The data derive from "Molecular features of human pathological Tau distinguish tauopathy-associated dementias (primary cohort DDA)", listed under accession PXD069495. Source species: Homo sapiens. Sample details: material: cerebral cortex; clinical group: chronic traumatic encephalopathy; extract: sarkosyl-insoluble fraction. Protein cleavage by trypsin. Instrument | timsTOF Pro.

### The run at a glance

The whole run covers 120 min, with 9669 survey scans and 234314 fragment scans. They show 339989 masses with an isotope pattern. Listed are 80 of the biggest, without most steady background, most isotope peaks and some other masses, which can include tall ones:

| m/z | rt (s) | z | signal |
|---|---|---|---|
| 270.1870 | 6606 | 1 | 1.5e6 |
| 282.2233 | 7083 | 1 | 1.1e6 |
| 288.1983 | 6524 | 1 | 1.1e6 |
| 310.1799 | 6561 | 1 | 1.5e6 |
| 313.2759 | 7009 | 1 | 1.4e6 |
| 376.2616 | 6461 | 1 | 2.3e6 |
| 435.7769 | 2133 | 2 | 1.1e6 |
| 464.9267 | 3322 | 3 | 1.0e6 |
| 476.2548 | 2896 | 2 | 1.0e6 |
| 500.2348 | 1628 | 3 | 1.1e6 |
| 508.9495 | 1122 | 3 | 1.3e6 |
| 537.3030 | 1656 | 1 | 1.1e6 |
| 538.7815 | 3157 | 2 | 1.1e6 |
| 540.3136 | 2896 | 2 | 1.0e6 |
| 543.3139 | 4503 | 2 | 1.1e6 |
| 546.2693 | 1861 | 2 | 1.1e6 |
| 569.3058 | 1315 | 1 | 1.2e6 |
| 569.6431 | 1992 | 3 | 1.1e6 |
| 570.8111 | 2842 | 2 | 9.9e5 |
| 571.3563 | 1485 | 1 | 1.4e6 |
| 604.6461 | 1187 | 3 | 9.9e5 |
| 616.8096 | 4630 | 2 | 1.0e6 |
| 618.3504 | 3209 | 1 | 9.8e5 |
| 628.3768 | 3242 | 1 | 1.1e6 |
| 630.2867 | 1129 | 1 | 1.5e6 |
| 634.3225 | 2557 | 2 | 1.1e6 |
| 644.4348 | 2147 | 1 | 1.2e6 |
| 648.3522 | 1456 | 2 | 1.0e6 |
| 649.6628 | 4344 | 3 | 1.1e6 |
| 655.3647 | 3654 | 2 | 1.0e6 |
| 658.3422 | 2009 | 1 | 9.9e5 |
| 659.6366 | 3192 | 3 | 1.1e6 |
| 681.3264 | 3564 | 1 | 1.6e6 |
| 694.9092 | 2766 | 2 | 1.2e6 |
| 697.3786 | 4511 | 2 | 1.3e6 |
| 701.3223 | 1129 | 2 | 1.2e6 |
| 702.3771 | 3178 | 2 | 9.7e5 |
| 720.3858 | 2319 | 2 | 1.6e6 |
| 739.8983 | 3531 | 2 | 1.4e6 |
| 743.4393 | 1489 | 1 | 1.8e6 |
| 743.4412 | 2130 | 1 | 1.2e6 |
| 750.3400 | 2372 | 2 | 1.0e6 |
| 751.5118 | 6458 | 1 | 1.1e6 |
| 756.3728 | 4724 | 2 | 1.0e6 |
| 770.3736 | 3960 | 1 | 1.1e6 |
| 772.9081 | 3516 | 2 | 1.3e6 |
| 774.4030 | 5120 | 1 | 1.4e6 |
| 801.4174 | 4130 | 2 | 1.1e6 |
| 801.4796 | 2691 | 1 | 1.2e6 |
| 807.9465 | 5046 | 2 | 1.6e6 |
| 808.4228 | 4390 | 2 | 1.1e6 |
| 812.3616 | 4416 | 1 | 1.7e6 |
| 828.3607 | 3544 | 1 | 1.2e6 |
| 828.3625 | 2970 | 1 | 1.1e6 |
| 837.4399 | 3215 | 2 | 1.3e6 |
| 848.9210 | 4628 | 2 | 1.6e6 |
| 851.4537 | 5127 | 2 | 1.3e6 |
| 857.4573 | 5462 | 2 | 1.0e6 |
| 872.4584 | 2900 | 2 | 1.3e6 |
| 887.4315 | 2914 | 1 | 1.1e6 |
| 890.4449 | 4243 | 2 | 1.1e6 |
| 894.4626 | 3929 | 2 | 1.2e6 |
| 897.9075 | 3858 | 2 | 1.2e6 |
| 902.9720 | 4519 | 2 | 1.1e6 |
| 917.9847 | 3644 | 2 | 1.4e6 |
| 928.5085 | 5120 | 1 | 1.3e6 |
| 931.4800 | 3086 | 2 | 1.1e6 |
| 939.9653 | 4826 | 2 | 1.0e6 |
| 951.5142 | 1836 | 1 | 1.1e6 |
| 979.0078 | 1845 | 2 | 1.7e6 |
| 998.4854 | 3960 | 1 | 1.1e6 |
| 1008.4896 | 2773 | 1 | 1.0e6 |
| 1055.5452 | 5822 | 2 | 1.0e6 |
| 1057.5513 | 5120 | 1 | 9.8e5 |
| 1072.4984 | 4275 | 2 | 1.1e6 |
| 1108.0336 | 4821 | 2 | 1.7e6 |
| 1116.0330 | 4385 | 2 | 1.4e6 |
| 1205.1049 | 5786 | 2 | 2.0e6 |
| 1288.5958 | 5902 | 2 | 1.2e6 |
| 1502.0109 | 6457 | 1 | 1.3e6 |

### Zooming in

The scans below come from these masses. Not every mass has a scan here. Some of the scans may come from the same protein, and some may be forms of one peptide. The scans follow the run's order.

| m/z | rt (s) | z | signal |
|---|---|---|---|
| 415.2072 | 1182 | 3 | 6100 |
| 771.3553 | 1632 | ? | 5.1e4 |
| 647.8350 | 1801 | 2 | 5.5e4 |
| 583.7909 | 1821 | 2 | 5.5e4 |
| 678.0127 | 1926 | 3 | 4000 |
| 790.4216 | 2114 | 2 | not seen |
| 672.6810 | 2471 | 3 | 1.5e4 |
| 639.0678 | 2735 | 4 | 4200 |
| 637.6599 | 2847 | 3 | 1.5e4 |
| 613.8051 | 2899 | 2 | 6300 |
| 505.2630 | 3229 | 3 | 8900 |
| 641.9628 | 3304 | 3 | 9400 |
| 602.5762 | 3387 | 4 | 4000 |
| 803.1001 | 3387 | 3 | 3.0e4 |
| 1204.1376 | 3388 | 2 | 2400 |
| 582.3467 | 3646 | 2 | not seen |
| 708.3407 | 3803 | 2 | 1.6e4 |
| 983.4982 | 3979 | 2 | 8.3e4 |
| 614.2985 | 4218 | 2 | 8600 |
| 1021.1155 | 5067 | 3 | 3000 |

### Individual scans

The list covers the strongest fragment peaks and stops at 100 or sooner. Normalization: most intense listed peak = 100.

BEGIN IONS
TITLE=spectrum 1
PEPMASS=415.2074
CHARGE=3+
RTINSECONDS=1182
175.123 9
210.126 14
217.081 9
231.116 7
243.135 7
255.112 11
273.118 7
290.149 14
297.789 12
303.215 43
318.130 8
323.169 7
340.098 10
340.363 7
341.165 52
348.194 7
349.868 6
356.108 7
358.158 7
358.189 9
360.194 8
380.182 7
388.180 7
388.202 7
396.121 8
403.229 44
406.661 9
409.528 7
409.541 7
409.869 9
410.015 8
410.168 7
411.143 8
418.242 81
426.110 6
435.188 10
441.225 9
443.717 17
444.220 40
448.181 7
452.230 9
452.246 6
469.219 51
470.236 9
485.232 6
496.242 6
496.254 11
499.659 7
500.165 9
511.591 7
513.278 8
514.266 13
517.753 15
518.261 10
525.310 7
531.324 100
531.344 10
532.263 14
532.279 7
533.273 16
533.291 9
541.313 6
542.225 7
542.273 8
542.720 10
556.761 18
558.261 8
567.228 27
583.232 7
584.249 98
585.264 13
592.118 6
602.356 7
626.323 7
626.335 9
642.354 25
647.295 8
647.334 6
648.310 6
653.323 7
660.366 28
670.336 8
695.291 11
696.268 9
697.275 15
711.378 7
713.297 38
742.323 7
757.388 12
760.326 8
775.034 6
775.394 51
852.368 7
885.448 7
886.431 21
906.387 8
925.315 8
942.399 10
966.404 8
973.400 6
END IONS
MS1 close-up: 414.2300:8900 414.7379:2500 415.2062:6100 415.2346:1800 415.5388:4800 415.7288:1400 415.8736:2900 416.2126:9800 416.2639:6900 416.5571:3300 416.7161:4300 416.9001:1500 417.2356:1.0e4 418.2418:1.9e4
Fragment annotation: nothing assigned
Candidate peptides: none found

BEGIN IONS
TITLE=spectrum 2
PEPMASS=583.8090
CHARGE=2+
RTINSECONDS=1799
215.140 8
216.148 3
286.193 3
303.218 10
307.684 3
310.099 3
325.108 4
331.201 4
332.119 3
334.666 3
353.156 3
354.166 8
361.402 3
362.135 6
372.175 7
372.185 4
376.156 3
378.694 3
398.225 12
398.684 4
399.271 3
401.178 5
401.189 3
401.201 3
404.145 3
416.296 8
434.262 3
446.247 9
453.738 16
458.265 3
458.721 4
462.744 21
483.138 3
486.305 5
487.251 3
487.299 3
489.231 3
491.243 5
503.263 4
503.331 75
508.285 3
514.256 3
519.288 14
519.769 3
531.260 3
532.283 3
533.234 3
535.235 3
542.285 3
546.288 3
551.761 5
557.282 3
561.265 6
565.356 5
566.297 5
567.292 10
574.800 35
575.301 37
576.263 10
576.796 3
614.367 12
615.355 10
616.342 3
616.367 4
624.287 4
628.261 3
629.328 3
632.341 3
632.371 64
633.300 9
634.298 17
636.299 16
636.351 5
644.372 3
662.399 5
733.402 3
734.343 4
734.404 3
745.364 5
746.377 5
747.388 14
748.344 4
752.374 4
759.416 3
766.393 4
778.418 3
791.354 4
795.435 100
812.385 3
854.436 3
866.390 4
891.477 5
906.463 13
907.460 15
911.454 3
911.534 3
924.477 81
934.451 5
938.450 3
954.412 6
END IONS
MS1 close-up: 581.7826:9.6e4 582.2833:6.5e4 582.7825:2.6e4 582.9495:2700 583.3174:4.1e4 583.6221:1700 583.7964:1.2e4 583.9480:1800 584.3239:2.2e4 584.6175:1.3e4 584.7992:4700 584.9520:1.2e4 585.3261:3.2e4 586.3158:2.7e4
Fragment annotation:
215.140 a2
303.218 y2
307.684 y5-H2O(2+)
354.166 b3-H2O
372.175 b3
398.225 y6(2+)
399.271 y3-NH3
416.296 y3
453.738 y7-H2O(2+)
462.744 y7(2+)
486.305 y4-NH3
503.331 y4
519.288 y8(2+)
535.235 b4
574.800 precursor-H2O(2+)
575.301 precursor-NH3(2+)
614.367 y5-H2O
615.355 y5-NH3
632.371 y5
778.418 y6-NH3
795.435 y6
906.463 y7-H2O
907.460 y7-NH3
924.477 y7
Candidate peptides:
* ELEYESLKR (99%)
From: Unconventional myosin-Va (MYO5A, Q9Y4I1)

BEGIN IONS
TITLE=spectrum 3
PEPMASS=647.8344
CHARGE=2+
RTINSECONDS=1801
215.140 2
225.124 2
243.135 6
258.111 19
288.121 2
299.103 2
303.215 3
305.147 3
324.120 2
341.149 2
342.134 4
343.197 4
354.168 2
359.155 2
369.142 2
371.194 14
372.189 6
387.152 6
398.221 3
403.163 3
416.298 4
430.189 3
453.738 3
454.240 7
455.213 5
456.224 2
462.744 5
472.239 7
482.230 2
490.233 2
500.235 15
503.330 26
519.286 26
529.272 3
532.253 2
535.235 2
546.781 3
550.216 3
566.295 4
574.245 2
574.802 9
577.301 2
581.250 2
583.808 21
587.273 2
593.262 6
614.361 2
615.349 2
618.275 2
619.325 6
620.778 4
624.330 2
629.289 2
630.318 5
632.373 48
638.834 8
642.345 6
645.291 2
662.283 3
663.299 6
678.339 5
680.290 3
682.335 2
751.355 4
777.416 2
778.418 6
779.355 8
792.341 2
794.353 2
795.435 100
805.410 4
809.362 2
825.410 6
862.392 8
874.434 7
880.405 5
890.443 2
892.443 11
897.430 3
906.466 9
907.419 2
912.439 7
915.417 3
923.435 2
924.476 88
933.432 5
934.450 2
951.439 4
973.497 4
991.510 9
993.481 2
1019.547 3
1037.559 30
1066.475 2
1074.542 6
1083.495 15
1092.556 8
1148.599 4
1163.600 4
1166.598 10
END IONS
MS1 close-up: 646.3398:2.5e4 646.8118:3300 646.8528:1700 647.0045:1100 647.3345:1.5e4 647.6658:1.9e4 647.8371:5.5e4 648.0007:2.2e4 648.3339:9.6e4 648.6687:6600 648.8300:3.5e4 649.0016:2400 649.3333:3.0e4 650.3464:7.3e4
Relative to scan 2, the neutral mass is about 128.05 Da heavier. The peaks in common include that scan's y3, y4, y5, y6, y6(2+), y7, y7(2+) and y8(2+). Moved by the same mass: scan 2's b3 to 500.235 (b5 here), b4 to 663.299 (b6 here).
Fragment annotation:
215.140 int(EL-CO)
225.124 int(EL-H2O)
243.135 int(EL)
258.111 b3
303.215 y2
343.197 a4
371.194 b4
398.221 y6(2+)
416.298 y3
453.738 y7-H2O(2+)
462.744 y7(2+)
472.239 a5
482.230 b5-H2O
500.235 b5
503.330 y4
519.286 y8(2+)
574.802 y9-H2O(2+)
583.808 y9(2+)
614.361 y5-H2O
615.349 y5-NH3
619.325 y10(2+)
632.373 y5
638.834 precursor-H2O(2+)
645.291 b6-H2O
663.299 b6
777.416 y6-H2O
778.418 y6-NH3
792.341 b7
795.435 y6
906.466 y7-H2O
924.476 y7
1019.547 y8-H2O
1037.559 y8
1148.599 y9-H2O
1166.598 y9
Candidate peptides:
* GAELEYESLKR (99%)
From: Unconventional myosin-Va (MYO5A, Q9Y4I1)

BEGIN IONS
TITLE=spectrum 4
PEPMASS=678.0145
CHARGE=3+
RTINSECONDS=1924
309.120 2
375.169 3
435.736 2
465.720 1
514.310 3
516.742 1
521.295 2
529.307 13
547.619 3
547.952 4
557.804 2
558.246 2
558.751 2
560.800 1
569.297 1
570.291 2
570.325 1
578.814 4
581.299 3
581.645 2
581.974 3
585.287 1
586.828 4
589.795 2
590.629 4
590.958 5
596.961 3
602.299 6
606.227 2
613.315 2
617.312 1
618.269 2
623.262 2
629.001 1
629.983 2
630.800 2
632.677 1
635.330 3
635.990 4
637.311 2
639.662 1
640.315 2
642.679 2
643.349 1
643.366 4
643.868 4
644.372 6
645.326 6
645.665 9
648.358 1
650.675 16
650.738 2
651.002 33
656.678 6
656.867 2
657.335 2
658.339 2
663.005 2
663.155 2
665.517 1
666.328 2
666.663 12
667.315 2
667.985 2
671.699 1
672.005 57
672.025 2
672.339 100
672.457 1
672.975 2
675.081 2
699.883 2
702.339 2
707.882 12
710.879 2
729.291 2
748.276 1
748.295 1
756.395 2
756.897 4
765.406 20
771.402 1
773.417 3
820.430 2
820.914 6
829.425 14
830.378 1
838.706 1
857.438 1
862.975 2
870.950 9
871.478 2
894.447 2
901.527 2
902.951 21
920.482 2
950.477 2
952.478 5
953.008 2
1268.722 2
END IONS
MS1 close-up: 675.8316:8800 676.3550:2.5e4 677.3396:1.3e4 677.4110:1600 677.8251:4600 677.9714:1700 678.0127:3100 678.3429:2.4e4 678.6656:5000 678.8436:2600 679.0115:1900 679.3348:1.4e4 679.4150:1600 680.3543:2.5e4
Fragment annotation:
375.169 b3
529.307 y8(2+)
586.828 y9(2+)
602.299 y14(3+)
643.366 y10(2+)
643.868 y10(2+) iso1
644.372 y5
656.678 precursor-CH4SO(3+)
672.005 precursor-H2O(3+)
672.339 precursor-NH3(3+)
707.882 y11(2+)
729.291 b6-H2O
756.395 y6-NH3
756.897 y12-NH3(2+)
765.406 y12(2+)
773.417 y6
820.430 y13-H2O(2+)
820.914 y13-NH3(2+)
829.425 y13(2+)
870.950 y14-CH4SO(2+)
894.447 y14-NH3(2+)
901.527 y7
902.951 y14(2+)
920.482 y15-CH4SO(2+)
952.478 y15(2+)
Candidate peptides:
* QVM[Oxidation]QDELDRKEEQVLR (99%)
From: Unconventional myosin-Va (MYO5A, Q9Y4I1)

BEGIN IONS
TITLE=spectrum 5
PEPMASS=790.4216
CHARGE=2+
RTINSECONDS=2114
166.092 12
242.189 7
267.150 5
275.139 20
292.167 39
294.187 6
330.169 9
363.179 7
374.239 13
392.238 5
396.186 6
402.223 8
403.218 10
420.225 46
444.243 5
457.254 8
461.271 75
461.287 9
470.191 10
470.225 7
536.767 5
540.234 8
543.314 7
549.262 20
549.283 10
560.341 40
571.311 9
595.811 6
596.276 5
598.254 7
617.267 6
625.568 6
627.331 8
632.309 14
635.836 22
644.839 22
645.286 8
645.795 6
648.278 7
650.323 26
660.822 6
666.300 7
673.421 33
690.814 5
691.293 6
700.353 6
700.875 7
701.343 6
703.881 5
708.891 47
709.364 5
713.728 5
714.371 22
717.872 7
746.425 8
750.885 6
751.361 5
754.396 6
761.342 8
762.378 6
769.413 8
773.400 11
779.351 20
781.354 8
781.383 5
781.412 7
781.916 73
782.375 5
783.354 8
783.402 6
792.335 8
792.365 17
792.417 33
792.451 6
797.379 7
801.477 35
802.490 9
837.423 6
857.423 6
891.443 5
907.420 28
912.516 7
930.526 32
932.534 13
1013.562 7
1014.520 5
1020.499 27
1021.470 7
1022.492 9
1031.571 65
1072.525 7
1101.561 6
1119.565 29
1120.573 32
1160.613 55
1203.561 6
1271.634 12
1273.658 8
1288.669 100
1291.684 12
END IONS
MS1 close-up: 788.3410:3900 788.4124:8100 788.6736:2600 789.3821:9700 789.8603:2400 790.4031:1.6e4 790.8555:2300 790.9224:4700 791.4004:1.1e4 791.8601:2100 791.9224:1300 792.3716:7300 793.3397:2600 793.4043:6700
Fragment annotation:
275.139 b2-NH3
292.167 b2
374.239 y3
392.238 y7-H2O(2+)
420.225 b3
444.243 y4-NH3
457.254 y8-NH3(2+)
461.271 y4
543.314 y5-NH3
549.262 b4
560.341 y5
632.309 b5-H2O
635.836 y11-H2O(2+)
644.839 y11(2+)
650.323 b5
660.822 b11(2+)
673.421 y6
708.891 y12(2+)
751.361 a6
761.342 b6-H2O
779.351 b6
781.412 precursor-H2O(2+)
781.916 precursor-NH3(2+)
801.477 y7
907.420 b7
912.516 y8-H2O
930.526 y8
1013.562 y9-H2O
1020.499 b8
1031.571 y9
1101.561 b9-H2O
1119.565 b9
1120.573 b9 iso1
1160.613 y10
1271.634 y11-NH3
1288.669 y11
Candidate peptides:
* YKQETEQLVSNLK (99%)
From: Unconventional myosin-Va (MYO5A, Q9Y4I1)

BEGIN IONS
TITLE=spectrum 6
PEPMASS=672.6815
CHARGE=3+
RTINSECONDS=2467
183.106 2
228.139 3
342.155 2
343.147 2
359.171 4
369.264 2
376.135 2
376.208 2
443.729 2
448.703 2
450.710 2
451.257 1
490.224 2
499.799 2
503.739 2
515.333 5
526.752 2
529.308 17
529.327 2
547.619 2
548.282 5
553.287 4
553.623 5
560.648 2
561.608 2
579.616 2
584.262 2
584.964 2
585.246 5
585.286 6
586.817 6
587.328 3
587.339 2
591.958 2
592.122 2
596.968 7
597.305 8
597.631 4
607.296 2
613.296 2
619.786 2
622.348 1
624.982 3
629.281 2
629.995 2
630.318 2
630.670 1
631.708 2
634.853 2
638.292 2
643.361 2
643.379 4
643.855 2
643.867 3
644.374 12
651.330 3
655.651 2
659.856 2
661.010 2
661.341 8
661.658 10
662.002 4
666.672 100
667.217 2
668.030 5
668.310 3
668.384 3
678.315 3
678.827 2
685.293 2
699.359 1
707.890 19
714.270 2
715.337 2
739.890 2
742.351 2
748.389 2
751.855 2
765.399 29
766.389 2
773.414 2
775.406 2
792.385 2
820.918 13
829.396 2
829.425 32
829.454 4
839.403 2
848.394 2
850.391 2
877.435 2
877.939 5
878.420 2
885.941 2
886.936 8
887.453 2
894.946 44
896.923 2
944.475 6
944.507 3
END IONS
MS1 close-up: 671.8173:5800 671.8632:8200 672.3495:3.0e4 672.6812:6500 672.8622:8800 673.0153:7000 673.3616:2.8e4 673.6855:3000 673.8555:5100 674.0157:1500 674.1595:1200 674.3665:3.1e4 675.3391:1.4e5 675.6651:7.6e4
Compared with scan 4, the neutral mass is about 16.00 Da lighter. The peaks in common include scan 4's y5, y6, y8(2+), y9(2+), y10(2+), y11(2+), y12(2+) and y13(2+). Shifted by that mass, divided by the ion's charge: scan 4's b3 to 359.171, y14(2+) to 894.946, y14(3+) to 596.968, y15(2+) to 944.475.
Fragment annotation:
228.139 b2
342.155 b3-NH3
359.171 b3
451.257 y7(2+)
515.333 y4
529.308 y8(2+)
553.287 y13(3+)
553.623 y13(3+) iso1
586.817 y9(2+)
596.968 y14(3+)
597.305 y14(3+) iso1
613.296 b10-H2O(2+)
634.853 y10-NH3(2+)
643.361 y10(2+)
643.867 y10(2+) iso1
644.374 y5
666.672 precursor-H2O(3+)
678.315 b11-NH3(2+)
699.359 y11-NH3(2+)
707.890 y11(2+)
714.270 b6-NH3
742.351 b12-H2O(2+)
765.399 y12(2+)
773.414 y6
820.918 y13-NH3(2+)
829.425 y13(2+)
885.941 y14-H2O(2+)
894.946 y14(2+)
944.475 y15(2+)
Candidate peptides:
* QVMQDELDRKEEQVLR (99%)
From: Unconventional myosin-Va (MYO5A, Q9Y4I1)

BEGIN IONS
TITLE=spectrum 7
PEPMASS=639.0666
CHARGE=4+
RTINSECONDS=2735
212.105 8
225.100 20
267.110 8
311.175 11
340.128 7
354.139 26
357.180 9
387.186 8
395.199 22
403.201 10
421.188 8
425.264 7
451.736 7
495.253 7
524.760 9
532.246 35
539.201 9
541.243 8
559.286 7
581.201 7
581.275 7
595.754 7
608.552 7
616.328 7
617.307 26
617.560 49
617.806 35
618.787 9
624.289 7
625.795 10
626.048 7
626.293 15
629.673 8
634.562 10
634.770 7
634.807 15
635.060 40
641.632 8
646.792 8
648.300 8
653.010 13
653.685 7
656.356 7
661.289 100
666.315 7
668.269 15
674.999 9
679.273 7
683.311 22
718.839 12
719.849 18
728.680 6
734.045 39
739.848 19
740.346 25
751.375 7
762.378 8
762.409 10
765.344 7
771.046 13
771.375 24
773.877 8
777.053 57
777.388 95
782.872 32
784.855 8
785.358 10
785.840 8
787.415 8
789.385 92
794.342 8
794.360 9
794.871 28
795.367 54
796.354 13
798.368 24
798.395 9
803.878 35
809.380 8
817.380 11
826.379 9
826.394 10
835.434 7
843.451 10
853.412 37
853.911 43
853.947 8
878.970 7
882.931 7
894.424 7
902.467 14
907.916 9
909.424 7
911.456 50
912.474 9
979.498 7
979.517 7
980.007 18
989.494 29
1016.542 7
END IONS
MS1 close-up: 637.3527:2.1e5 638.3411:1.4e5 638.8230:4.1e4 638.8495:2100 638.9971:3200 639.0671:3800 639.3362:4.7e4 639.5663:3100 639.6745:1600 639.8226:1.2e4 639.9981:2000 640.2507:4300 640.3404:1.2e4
Fragment annotation:
225.100 b2
354.139 b3
387.186 int(KEE)
395.199 y6(2+)
403.201 y3
451.736 y7(2+)
495.253 y8(2+)
532.246 y4
559.286 y9(2+)
617.307 y21(4+)
617.560 y21(4+) iso1
617.806 y21(4+) iso2
634.562 precursor-H2O(4+)
634.807 precursor-NH3(4+)
635.060 precursor-NH3(4+) iso1
653.010 y17(3+)
661.289 y5
668.269 b6
718.839 b13(2+)
734.045 y19(3+)
771.375 y6-H2O
773.877 b14-H2O(2+)
777.053 y20(3+)
777.388 y20(3+) iso1
782.872 b14(2+)
789.385 y6
817.380 b15-H2O(2+)
826.394 b15(2+)
843.451 y14(2+)
878.970 y15(2+)
882.931 b16(2+)
902.467 y7
989.494 y8
Candidate peptides:
* SHENEAEALRGEIQSLKEENNR (99%)
From: Unconventional myosin-Va (MYO5A, Q9Y4I1)

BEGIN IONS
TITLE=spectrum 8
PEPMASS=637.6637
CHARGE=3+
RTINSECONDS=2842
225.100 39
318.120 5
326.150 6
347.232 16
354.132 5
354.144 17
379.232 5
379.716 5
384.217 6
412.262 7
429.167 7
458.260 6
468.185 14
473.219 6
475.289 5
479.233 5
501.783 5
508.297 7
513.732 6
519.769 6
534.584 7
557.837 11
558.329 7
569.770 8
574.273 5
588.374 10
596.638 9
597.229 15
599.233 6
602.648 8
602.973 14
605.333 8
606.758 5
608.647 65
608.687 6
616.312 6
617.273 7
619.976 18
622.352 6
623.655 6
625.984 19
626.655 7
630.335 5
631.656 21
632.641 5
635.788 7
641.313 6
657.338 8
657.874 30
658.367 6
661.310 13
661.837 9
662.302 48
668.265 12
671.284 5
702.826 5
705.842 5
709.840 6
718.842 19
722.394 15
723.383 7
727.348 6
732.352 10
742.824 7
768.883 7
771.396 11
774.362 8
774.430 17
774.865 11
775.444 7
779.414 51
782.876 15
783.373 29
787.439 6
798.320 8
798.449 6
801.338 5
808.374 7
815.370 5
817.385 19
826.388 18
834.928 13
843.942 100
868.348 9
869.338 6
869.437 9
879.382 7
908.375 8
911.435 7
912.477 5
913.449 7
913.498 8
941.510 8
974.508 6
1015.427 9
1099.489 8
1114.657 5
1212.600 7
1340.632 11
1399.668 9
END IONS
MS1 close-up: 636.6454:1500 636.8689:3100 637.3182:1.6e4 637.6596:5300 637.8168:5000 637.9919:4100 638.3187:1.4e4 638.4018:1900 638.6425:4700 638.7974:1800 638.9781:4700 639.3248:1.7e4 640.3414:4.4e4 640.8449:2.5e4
Against scan 7, the neutral mass is about 642.27 Da lighter. Shared peaks include scan 7's b2, b3, b6, b13(2+), b14(2+) and b15(2+). Shifted by that mass, divided by the ion's charge: that scan's y8 to 347.232 (y3 here), y15(2+) to 557.837 (y10(2+) here).
Fragment annotation:
225.100 b2
326.150 a3
347.232 y3
354.144 b3
458.260 y4-NH3
468.185 b4
475.289 y4
557.837 y10(2+)
588.374 y5
597.229 b5
608.647 y16(3+)
622.352 y11(2+)
631.656 precursor-H2O(3+)
657.874 y12(2+)
662.302 b12(2+)
668.265 b6
709.840 b13-H2O(2+)
718.842 b13(2+)
722.394 y13(2+)
774.362 b14-NH3(2+)
774.430 y7
774.865 b14-NH3(2+) iso1
779.414 y14(2+)
782.876 b14(2+)
817.385 b15-H2O(2+)
826.388 b15(2+)
834.928 y15-H2O(2+)
843.942 y15(2+)
868.348 b8
912.477 y16(2+)
913.498 y8-NH3
1114.657 y10
Candidate peptides:
* SHENEAEALRGEIQSLK (99%)
From: Unconventional myosin-Va (MYO5A, Q9Y4I1)

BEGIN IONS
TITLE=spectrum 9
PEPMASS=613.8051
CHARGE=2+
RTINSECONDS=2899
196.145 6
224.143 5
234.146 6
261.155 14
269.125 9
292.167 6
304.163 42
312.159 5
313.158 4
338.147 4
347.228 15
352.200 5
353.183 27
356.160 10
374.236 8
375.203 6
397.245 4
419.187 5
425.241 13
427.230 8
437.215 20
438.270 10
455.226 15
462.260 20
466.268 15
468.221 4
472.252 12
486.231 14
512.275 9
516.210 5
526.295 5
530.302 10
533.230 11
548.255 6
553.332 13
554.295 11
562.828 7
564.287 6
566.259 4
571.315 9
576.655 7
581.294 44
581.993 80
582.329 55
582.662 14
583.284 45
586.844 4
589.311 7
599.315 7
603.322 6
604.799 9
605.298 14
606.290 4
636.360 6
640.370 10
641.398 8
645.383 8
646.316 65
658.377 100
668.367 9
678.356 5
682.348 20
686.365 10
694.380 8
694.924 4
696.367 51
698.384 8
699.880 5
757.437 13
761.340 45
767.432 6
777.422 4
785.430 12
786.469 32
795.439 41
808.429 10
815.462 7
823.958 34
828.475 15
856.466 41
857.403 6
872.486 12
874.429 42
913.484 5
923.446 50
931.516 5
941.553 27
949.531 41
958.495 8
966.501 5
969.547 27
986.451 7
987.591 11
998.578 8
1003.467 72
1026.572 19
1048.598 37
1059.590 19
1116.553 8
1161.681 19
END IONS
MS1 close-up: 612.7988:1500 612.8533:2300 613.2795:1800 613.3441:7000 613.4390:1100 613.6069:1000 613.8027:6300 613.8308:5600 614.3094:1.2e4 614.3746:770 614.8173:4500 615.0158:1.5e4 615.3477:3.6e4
Fragment annotation: nothing assigned
Candidate peptides: none found

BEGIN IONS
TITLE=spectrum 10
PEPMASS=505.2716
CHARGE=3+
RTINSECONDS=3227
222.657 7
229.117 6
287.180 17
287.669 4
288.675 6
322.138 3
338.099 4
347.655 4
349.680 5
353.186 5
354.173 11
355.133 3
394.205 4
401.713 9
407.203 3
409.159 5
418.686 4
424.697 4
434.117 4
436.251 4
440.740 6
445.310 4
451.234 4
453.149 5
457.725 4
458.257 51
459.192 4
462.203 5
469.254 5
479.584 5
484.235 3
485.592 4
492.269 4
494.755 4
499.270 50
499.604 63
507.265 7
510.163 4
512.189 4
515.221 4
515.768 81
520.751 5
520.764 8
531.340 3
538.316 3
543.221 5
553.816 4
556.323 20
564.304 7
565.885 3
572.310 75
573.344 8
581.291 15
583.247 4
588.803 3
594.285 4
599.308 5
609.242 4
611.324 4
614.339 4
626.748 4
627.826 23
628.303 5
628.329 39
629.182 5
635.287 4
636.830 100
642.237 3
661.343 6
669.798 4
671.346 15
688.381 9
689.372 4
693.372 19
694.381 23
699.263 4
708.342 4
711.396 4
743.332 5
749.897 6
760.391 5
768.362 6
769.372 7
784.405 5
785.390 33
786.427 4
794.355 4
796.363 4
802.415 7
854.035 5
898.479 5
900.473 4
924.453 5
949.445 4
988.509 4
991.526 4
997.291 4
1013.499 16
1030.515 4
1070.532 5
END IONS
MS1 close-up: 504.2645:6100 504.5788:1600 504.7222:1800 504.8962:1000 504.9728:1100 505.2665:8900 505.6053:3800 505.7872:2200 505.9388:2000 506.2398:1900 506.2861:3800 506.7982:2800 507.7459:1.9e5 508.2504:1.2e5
Fragment annotation:
222.657 y3(2+)
229.117 int(LD)
287.180 y4(2+)
353.186 b3-H2O
354.173 b3-NH3
401.713 y6(2+)
458.257 y7(2+)
499.270 precursor-H2O(3+)
499.604 precursor-NH3(3+)
515.221 int(NDER)
515.768 y8(2+)
556.323 y4-NH3
572.310 y9(2+)
573.344 y4
581.291 b5-H2O
599.308 b5
627.826 y10-H2O(2+)
628.329 y10-NH3(2+)
636.830 y10(2+)
661.343 b11-H2O(2+)
671.346 y5-NH3
688.381 y5
693.372 y11(2+)
694.381 b6-H2O
784.405 y6-H2O
785.390 y6-NH3
802.415 y6
898.479 y7-NH3
1013.499 y8-NH3
1030.515 y8
Candidate peptides:
* QLELDLNDERLR (99%)
From: Unconventional myosin-Va (MYO5A, Q9Y4I1)

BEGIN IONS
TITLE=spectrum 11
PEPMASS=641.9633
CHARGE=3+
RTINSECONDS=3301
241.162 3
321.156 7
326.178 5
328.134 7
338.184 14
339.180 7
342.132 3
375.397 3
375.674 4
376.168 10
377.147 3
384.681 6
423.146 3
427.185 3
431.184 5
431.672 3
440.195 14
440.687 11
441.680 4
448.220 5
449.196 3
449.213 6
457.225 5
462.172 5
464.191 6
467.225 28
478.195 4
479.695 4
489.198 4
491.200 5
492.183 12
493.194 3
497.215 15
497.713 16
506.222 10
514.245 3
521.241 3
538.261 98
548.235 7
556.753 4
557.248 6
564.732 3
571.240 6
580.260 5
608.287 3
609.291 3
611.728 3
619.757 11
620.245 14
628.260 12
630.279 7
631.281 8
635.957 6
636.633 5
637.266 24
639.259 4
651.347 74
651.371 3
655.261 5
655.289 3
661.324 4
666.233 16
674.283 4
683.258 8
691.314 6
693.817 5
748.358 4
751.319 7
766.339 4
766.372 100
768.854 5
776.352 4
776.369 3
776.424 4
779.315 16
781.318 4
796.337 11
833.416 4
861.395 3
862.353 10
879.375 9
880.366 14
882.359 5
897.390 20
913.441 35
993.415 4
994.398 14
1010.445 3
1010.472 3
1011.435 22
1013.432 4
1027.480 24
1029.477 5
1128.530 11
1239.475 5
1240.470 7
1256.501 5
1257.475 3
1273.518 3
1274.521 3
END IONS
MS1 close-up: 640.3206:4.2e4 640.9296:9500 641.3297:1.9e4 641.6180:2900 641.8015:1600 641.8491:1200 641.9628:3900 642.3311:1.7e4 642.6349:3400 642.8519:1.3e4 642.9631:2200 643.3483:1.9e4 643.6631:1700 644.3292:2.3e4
Fragment annotation:
321.156 y2-NH3
326.178 y5(2+)
338.184 y2
342.132 b5(2+)
377.147 int(NFD)
440.195 b7-H2O(2+)
440.687 b7-NH3(2+)
448.220 y7-H2O(2+)
449.196 b7(2+)
449.213 y3-H2O
457.225 y7(2+)
467.225 y3
478.195 int(TNFD)
491.200 b4-H2O
492.183 b4-NH3
497.215 b8-H2O(2+)
497.713 b8-NH3(2+)
506.222 b8(2+)
514.245 y8(2+)
521.241 y4-NH3
538.261 y4
571.240 b9-NH3(2+)
628.260 b10-H2O(2+)
635.957 precursor-H2O(3+)
637.266 b10(2+)
651.347 y5
655.261 a5
666.233 b5-NH3
683.258 b5
693.817 b11(2+)
748.358 y6-H2O
766.372 y6
779.315 b6-NH3
796.337 b6
879.375 b7-H2O
880.366 b7-NH3
897.390 b7
913.441 y7
993.415 b8-H2O
994.398 b8-NH3
1010.445 y8-NH3
1011.435 b8
1027.480 y8
1128.530 y9
1256.501 b10-NH3
1273.518 b10
1274.521 b10 iso1
Candidate peptides:
* QNEHC[Propionamide]LTNFDLAEYR (99%)
From: Unconventional myosin-Va (MYO5A, Q9Y4I1)

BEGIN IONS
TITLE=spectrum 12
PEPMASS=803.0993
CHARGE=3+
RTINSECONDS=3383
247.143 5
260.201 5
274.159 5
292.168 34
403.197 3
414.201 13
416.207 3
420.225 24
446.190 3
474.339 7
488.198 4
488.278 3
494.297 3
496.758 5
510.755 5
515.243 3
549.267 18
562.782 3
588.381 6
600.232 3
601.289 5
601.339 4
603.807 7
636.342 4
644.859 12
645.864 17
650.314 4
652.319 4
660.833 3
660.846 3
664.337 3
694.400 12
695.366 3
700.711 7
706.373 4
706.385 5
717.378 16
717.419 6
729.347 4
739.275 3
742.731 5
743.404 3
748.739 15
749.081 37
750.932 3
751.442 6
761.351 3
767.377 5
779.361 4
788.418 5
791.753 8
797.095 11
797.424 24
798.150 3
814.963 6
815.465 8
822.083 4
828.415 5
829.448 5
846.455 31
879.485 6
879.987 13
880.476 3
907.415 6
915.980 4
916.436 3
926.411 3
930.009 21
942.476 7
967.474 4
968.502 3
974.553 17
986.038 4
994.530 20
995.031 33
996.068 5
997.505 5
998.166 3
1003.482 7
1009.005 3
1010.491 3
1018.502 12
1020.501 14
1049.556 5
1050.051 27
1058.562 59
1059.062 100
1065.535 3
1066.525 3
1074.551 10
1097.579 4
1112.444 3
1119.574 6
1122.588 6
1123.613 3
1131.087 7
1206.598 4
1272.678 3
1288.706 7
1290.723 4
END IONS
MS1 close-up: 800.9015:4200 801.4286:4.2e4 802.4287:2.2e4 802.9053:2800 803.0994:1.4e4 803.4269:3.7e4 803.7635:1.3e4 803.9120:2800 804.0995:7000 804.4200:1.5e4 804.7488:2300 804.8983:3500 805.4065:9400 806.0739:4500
Compared with scan 5, the neutral mass is about 827.45 Da heavier. The peaks in common include scan 5's b3, b4, b5, b6, b7, b8, b9 and b11(2+). Shifted by that mass, divided by the ion's charge: scan 5's y4 to 1288.706 (y11 here), y11(2+) to 1058.562 (y18(2+) here).
Fragment annotation:
260.201 y2
274.159 b2-H2O
292.168 b2
403.197 b3-NH3
420.225 b3
488.198 int(QETE)
510.755 b8(2+)
549.267 b4
588.381 y5
601.339 y10(2+)
603.807 b10(2+)
636.342 y11-NH3(2+)
644.859 y11(2+)
650.314 b5
652.319 b11-NH3(2+)
660.833 b11(2+)
694.400 y12(2+)
717.378 b12(2+)
717.419 y6
748.739 y19(3+)
750.932 y13(2+)
761.351 b6-H2O
779.361 b6
797.095 precursor-H2O(3+)
797.424 precursor-NH3(3+)
814.963 y14(2+)
815.465 y14(2+) iso1
846.455 y7
879.485 y15(2+)
907.415 b7
930.009 y16(2+)
967.474 b16(2+)
974.553 y8
994.530 y17(2+)
995.031 y17(2+) iso1
1003.482 b8-NH3
1009.005 b17-H2O(2+)
1020.501 b8
1049.556 y18-H2O(2+)
1050.051 y18-NH3(2+)
1058.562 y18(2+)
1059.062 y18(2+) iso1
1065.535 b18-H2O(2+)
1074.551 b18(2+)
1119.574 b9
1122.588 y19(2+)
1131.087 b19(2+)
1206.598 b10
1288.706 y11
Candidate peptides:
* YKQETEQLVSNLKEENTLLK (99%)
From: Unconventional myosin-Va (MYO5A, Q9Y4I1)

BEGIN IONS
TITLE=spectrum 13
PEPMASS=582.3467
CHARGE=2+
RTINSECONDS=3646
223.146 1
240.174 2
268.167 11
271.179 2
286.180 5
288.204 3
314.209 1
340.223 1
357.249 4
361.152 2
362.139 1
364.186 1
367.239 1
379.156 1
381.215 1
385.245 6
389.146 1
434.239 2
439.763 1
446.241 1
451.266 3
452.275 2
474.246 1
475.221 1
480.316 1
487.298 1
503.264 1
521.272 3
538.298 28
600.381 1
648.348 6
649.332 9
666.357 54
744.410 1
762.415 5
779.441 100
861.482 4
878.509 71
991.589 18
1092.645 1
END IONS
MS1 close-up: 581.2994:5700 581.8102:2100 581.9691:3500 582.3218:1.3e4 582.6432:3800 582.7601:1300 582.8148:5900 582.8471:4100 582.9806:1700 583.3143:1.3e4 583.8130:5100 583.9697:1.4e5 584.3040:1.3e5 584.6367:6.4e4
Fragment annotation:
268.167 b3-H2O
271.179 y2-NH3
286.180 b3
288.204 y2
314.209 int(TIV)
357.249 a4
364.186 int(SYL)
367.239 b4-H2O
381.215 y6-H2O(2+)
385.245 b4
434.239 y3-NH3
439.763 y7(2+)
451.266 y3
480.316 b5-H2O
487.298 y8-H2O(2+)
521.272 y4-NH3
538.298 y4
648.348 y5-H2O
649.332 y5-NH3
666.357 y5
762.415 y6-NH3
779.441 y6
861.482 y7-NH3
878.509 y7
991.589 y8
1092.645 y9
Candidate peptides:
* ATIVLQSYLR (99%)
From: Unconventional myosin-Va (MYO5A, Q9Y4I1)

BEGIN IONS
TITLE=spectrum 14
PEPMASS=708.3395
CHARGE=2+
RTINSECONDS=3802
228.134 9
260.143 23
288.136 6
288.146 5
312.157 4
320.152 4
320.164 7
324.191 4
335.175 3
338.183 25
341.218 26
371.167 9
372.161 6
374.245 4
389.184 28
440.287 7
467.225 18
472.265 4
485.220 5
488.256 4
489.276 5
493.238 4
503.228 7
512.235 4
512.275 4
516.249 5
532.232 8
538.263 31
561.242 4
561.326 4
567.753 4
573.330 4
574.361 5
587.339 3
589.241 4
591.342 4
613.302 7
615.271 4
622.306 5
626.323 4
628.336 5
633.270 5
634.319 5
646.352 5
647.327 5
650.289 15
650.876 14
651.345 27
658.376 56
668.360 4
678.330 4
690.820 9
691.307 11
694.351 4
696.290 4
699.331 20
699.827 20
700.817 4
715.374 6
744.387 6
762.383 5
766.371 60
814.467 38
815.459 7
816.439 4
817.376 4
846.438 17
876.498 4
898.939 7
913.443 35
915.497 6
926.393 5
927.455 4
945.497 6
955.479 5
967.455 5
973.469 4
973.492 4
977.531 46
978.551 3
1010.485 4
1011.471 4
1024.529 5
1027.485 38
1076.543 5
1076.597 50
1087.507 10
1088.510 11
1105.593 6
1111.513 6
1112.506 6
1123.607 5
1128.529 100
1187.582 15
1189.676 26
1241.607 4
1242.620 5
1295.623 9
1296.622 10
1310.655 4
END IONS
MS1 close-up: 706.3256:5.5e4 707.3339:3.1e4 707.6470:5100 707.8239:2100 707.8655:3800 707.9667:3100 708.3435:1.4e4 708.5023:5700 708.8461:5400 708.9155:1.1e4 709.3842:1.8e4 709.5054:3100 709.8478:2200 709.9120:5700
Against scan 11, this peptide measures about 508.20 Da lighter. The peaks in common include scan 11's y2, y3, y4, y5, y6, y7, y8 and y9. Moved by the same mass: scan 11's b6 to 288.136 (b2 here), b7 to 389.184 (b3 here), b8 to 503.228 (b4 here).
Fragment annotation:
260.143 a2
288.136 b2
338.183 y2
389.184 b3
467.225 y3
485.220 b4-H2O
503.228 b4
538.263 y4
633.270 b5-NH3
634.319 y5-NH3
650.289 b5
651.345 y5
699.331 precursor-H2O(2+)
699.827 precursor-NH3(2+)
766.371 y6
913.443 y7
1027.485 y8
1111.513 y9-NH3
1128.529 y9
1241.607 y10
1242.620 y10 iso1
Candidate peptides:
* C[Propionamide]LTNFDLAEYR (99%)
From: Unconventional myosin-Va (MYO5A, Q9Y4I1)

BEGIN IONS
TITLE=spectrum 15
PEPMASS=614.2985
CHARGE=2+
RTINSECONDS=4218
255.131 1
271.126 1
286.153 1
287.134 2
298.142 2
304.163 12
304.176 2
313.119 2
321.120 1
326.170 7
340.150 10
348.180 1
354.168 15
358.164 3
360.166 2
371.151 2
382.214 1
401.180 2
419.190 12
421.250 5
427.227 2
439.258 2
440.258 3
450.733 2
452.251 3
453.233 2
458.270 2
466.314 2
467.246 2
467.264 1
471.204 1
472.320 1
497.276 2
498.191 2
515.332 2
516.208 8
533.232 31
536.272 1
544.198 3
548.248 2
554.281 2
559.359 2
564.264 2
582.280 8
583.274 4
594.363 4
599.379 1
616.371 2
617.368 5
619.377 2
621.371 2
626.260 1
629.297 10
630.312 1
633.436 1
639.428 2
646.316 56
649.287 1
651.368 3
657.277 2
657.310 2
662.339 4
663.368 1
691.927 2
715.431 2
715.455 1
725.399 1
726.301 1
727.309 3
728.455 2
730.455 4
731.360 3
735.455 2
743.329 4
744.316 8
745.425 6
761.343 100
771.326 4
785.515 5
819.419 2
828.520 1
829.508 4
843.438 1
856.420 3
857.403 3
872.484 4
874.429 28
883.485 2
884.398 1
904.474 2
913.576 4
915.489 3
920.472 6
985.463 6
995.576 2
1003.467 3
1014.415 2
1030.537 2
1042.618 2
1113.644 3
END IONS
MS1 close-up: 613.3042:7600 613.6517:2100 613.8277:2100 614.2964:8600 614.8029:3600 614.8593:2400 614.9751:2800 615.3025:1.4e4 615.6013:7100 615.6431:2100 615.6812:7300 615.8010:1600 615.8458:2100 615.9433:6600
Fragment annotation:
286.153 y2-H2O
287.134 y2-NH3
304.163 y2
326.170 a3
340.150 int(ELD-H2O)
354.168 b3
358.164 int(ELD)
401.180 y3-H2O
419.190 y3
439.258 a4
467.246 b4
516.208 y4-NH3
533.232 y4
554.281 a5
564.264 b5-H2O
582.280 b5
629.297 y5-NH3
646.316 y5
743.329 y6-H2O
744.316 y6-NH3
761.343 y6
856.420 y7-H2O
857.403 y7-NH3
874.429 y7
985.463 y8-H2O
1003.467 y8
Candidate peptides:
* [Gln->pyro-Glu]-QLELDLNDER (99%)
From: Unconventional myosin-Va (MYO5A, Q9Y4I1)

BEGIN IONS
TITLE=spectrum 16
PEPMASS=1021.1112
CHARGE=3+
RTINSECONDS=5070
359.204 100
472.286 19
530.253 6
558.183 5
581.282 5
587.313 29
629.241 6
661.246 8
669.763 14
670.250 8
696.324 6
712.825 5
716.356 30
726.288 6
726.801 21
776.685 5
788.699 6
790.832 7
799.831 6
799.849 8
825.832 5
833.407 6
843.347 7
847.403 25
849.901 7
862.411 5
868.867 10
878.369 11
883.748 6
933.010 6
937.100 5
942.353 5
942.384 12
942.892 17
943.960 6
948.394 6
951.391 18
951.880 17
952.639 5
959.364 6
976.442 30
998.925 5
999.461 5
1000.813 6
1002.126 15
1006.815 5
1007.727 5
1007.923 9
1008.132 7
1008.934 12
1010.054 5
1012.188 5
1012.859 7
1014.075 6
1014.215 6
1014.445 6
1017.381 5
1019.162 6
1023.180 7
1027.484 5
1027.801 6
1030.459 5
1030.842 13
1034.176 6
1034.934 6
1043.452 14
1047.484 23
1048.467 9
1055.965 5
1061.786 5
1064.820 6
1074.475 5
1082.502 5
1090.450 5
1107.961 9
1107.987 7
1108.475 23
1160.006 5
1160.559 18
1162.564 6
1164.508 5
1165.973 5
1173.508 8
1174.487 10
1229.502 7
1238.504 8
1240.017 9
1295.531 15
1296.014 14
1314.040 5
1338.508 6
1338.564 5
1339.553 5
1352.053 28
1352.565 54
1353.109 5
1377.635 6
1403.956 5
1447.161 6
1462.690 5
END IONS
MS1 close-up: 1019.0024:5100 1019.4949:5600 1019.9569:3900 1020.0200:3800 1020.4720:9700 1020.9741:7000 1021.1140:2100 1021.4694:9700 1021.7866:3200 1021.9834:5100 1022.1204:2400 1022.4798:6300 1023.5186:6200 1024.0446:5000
Fragment annotation:
359.204 y3
472.286 y4
587.313 y5
629.241 b6
661.246 b12-NH3(2+)
669.763 b12(2+)
716.356 y6
726.288 b13(2+)
790.832 b14-H2O(2+)
799.831 b14(2+)
843.347 b15(2+)
847.403 y7
862.411 y15(2+)
878.369 b16-NH3(2+)
942.353 b9-NH3
942.384 b17-H2O(2+)
942.892 b17-NH3(2+)
943.960 y16(2+)
951.391 b17(2+)
959.364 b9
976.442 y8
998.925 b18-H2O(2+)
999.461 y17-H2O(2+)
1007.923 b18(2+)
1030.459 y9-NH3
1034.934 b19-NH3(2+)
1043.452 b19(2+)
1047.484 y9
1107.961 b20(2+)
1107.987 y19-NH3(2+)
1160.559 y10
1164.508 y20-H2O(2+)
1173.508 b21(2+)
1229.502 b22-NH3(2+)
1295.531 b23(2+)
1338.508 b12
1352.053 b24(2+)
1352.565 b24(2+) iso1
Candidate peptides:
* TDSTHSSNESEYIFSSEIAEMEDIPSR (99%)
From: Unconventional myosin-Va (MYO5A, Q9Y4I1)

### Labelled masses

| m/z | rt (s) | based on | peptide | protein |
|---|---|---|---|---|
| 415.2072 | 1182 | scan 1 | not assigned | - |
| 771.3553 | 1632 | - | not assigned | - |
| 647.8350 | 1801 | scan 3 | GAELEYESLKR | MYO5A |
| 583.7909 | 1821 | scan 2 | ELEYESLKR | MYO5A |
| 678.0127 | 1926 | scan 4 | QVM[Oxidation]QDELDRKEEQVLR | MYO5A |
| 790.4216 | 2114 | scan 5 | YKQETEQLVSNLK | MYO5A |
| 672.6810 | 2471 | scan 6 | QVMQDELDRKEEQVLR | MYO5A |
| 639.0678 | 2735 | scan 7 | SHENEAEALRGEIQSLKEENNR | MYO5A |
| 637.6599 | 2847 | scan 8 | SHENEAEALRGEIQSLK | MYO5A |
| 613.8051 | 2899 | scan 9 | not assigned | - |
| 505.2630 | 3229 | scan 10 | QLELDLNDERLR | MYO5A |
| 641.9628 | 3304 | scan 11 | QNEHC[Propionamide]LTNFDLAEYR | MYO5A |
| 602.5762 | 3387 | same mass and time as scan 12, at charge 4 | YKQETEQLVSNLKEENTLLK | MYO5A |
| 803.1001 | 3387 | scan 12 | YKQETEQLVSNLKEENTLLK | MYO5A |
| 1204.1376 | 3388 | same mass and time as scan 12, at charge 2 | YKQETEQLVSNLKEENTLLK | MYO5A |
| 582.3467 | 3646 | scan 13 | ATIVLQSYLR | MYO5A |
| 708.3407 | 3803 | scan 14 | C[Propionamide]LTNFDLAEYR | MYO5A |
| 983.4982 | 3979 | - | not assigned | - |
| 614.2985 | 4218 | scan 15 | [Gln->pyro-Glu]-QLELDLNDER | MYO5A |
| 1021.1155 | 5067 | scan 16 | TDSTHSSNESEYIFSSEIAEMEDIPSR | MYO5A |

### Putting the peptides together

- Scans 2, 3, 4, 5, 6, 7, 8, 10, 11, 12, 13, 14, 15 and 16: 13 peptides of Unconventional myosin-Va (MYO5A, Q9Y4I1). These scans cover residues 840-849, 1016-1035, 1066-1077, 1113-1139, 1170-1185, 1198-1208, 1359-1380 and 1585-1599 of its 1855 residues.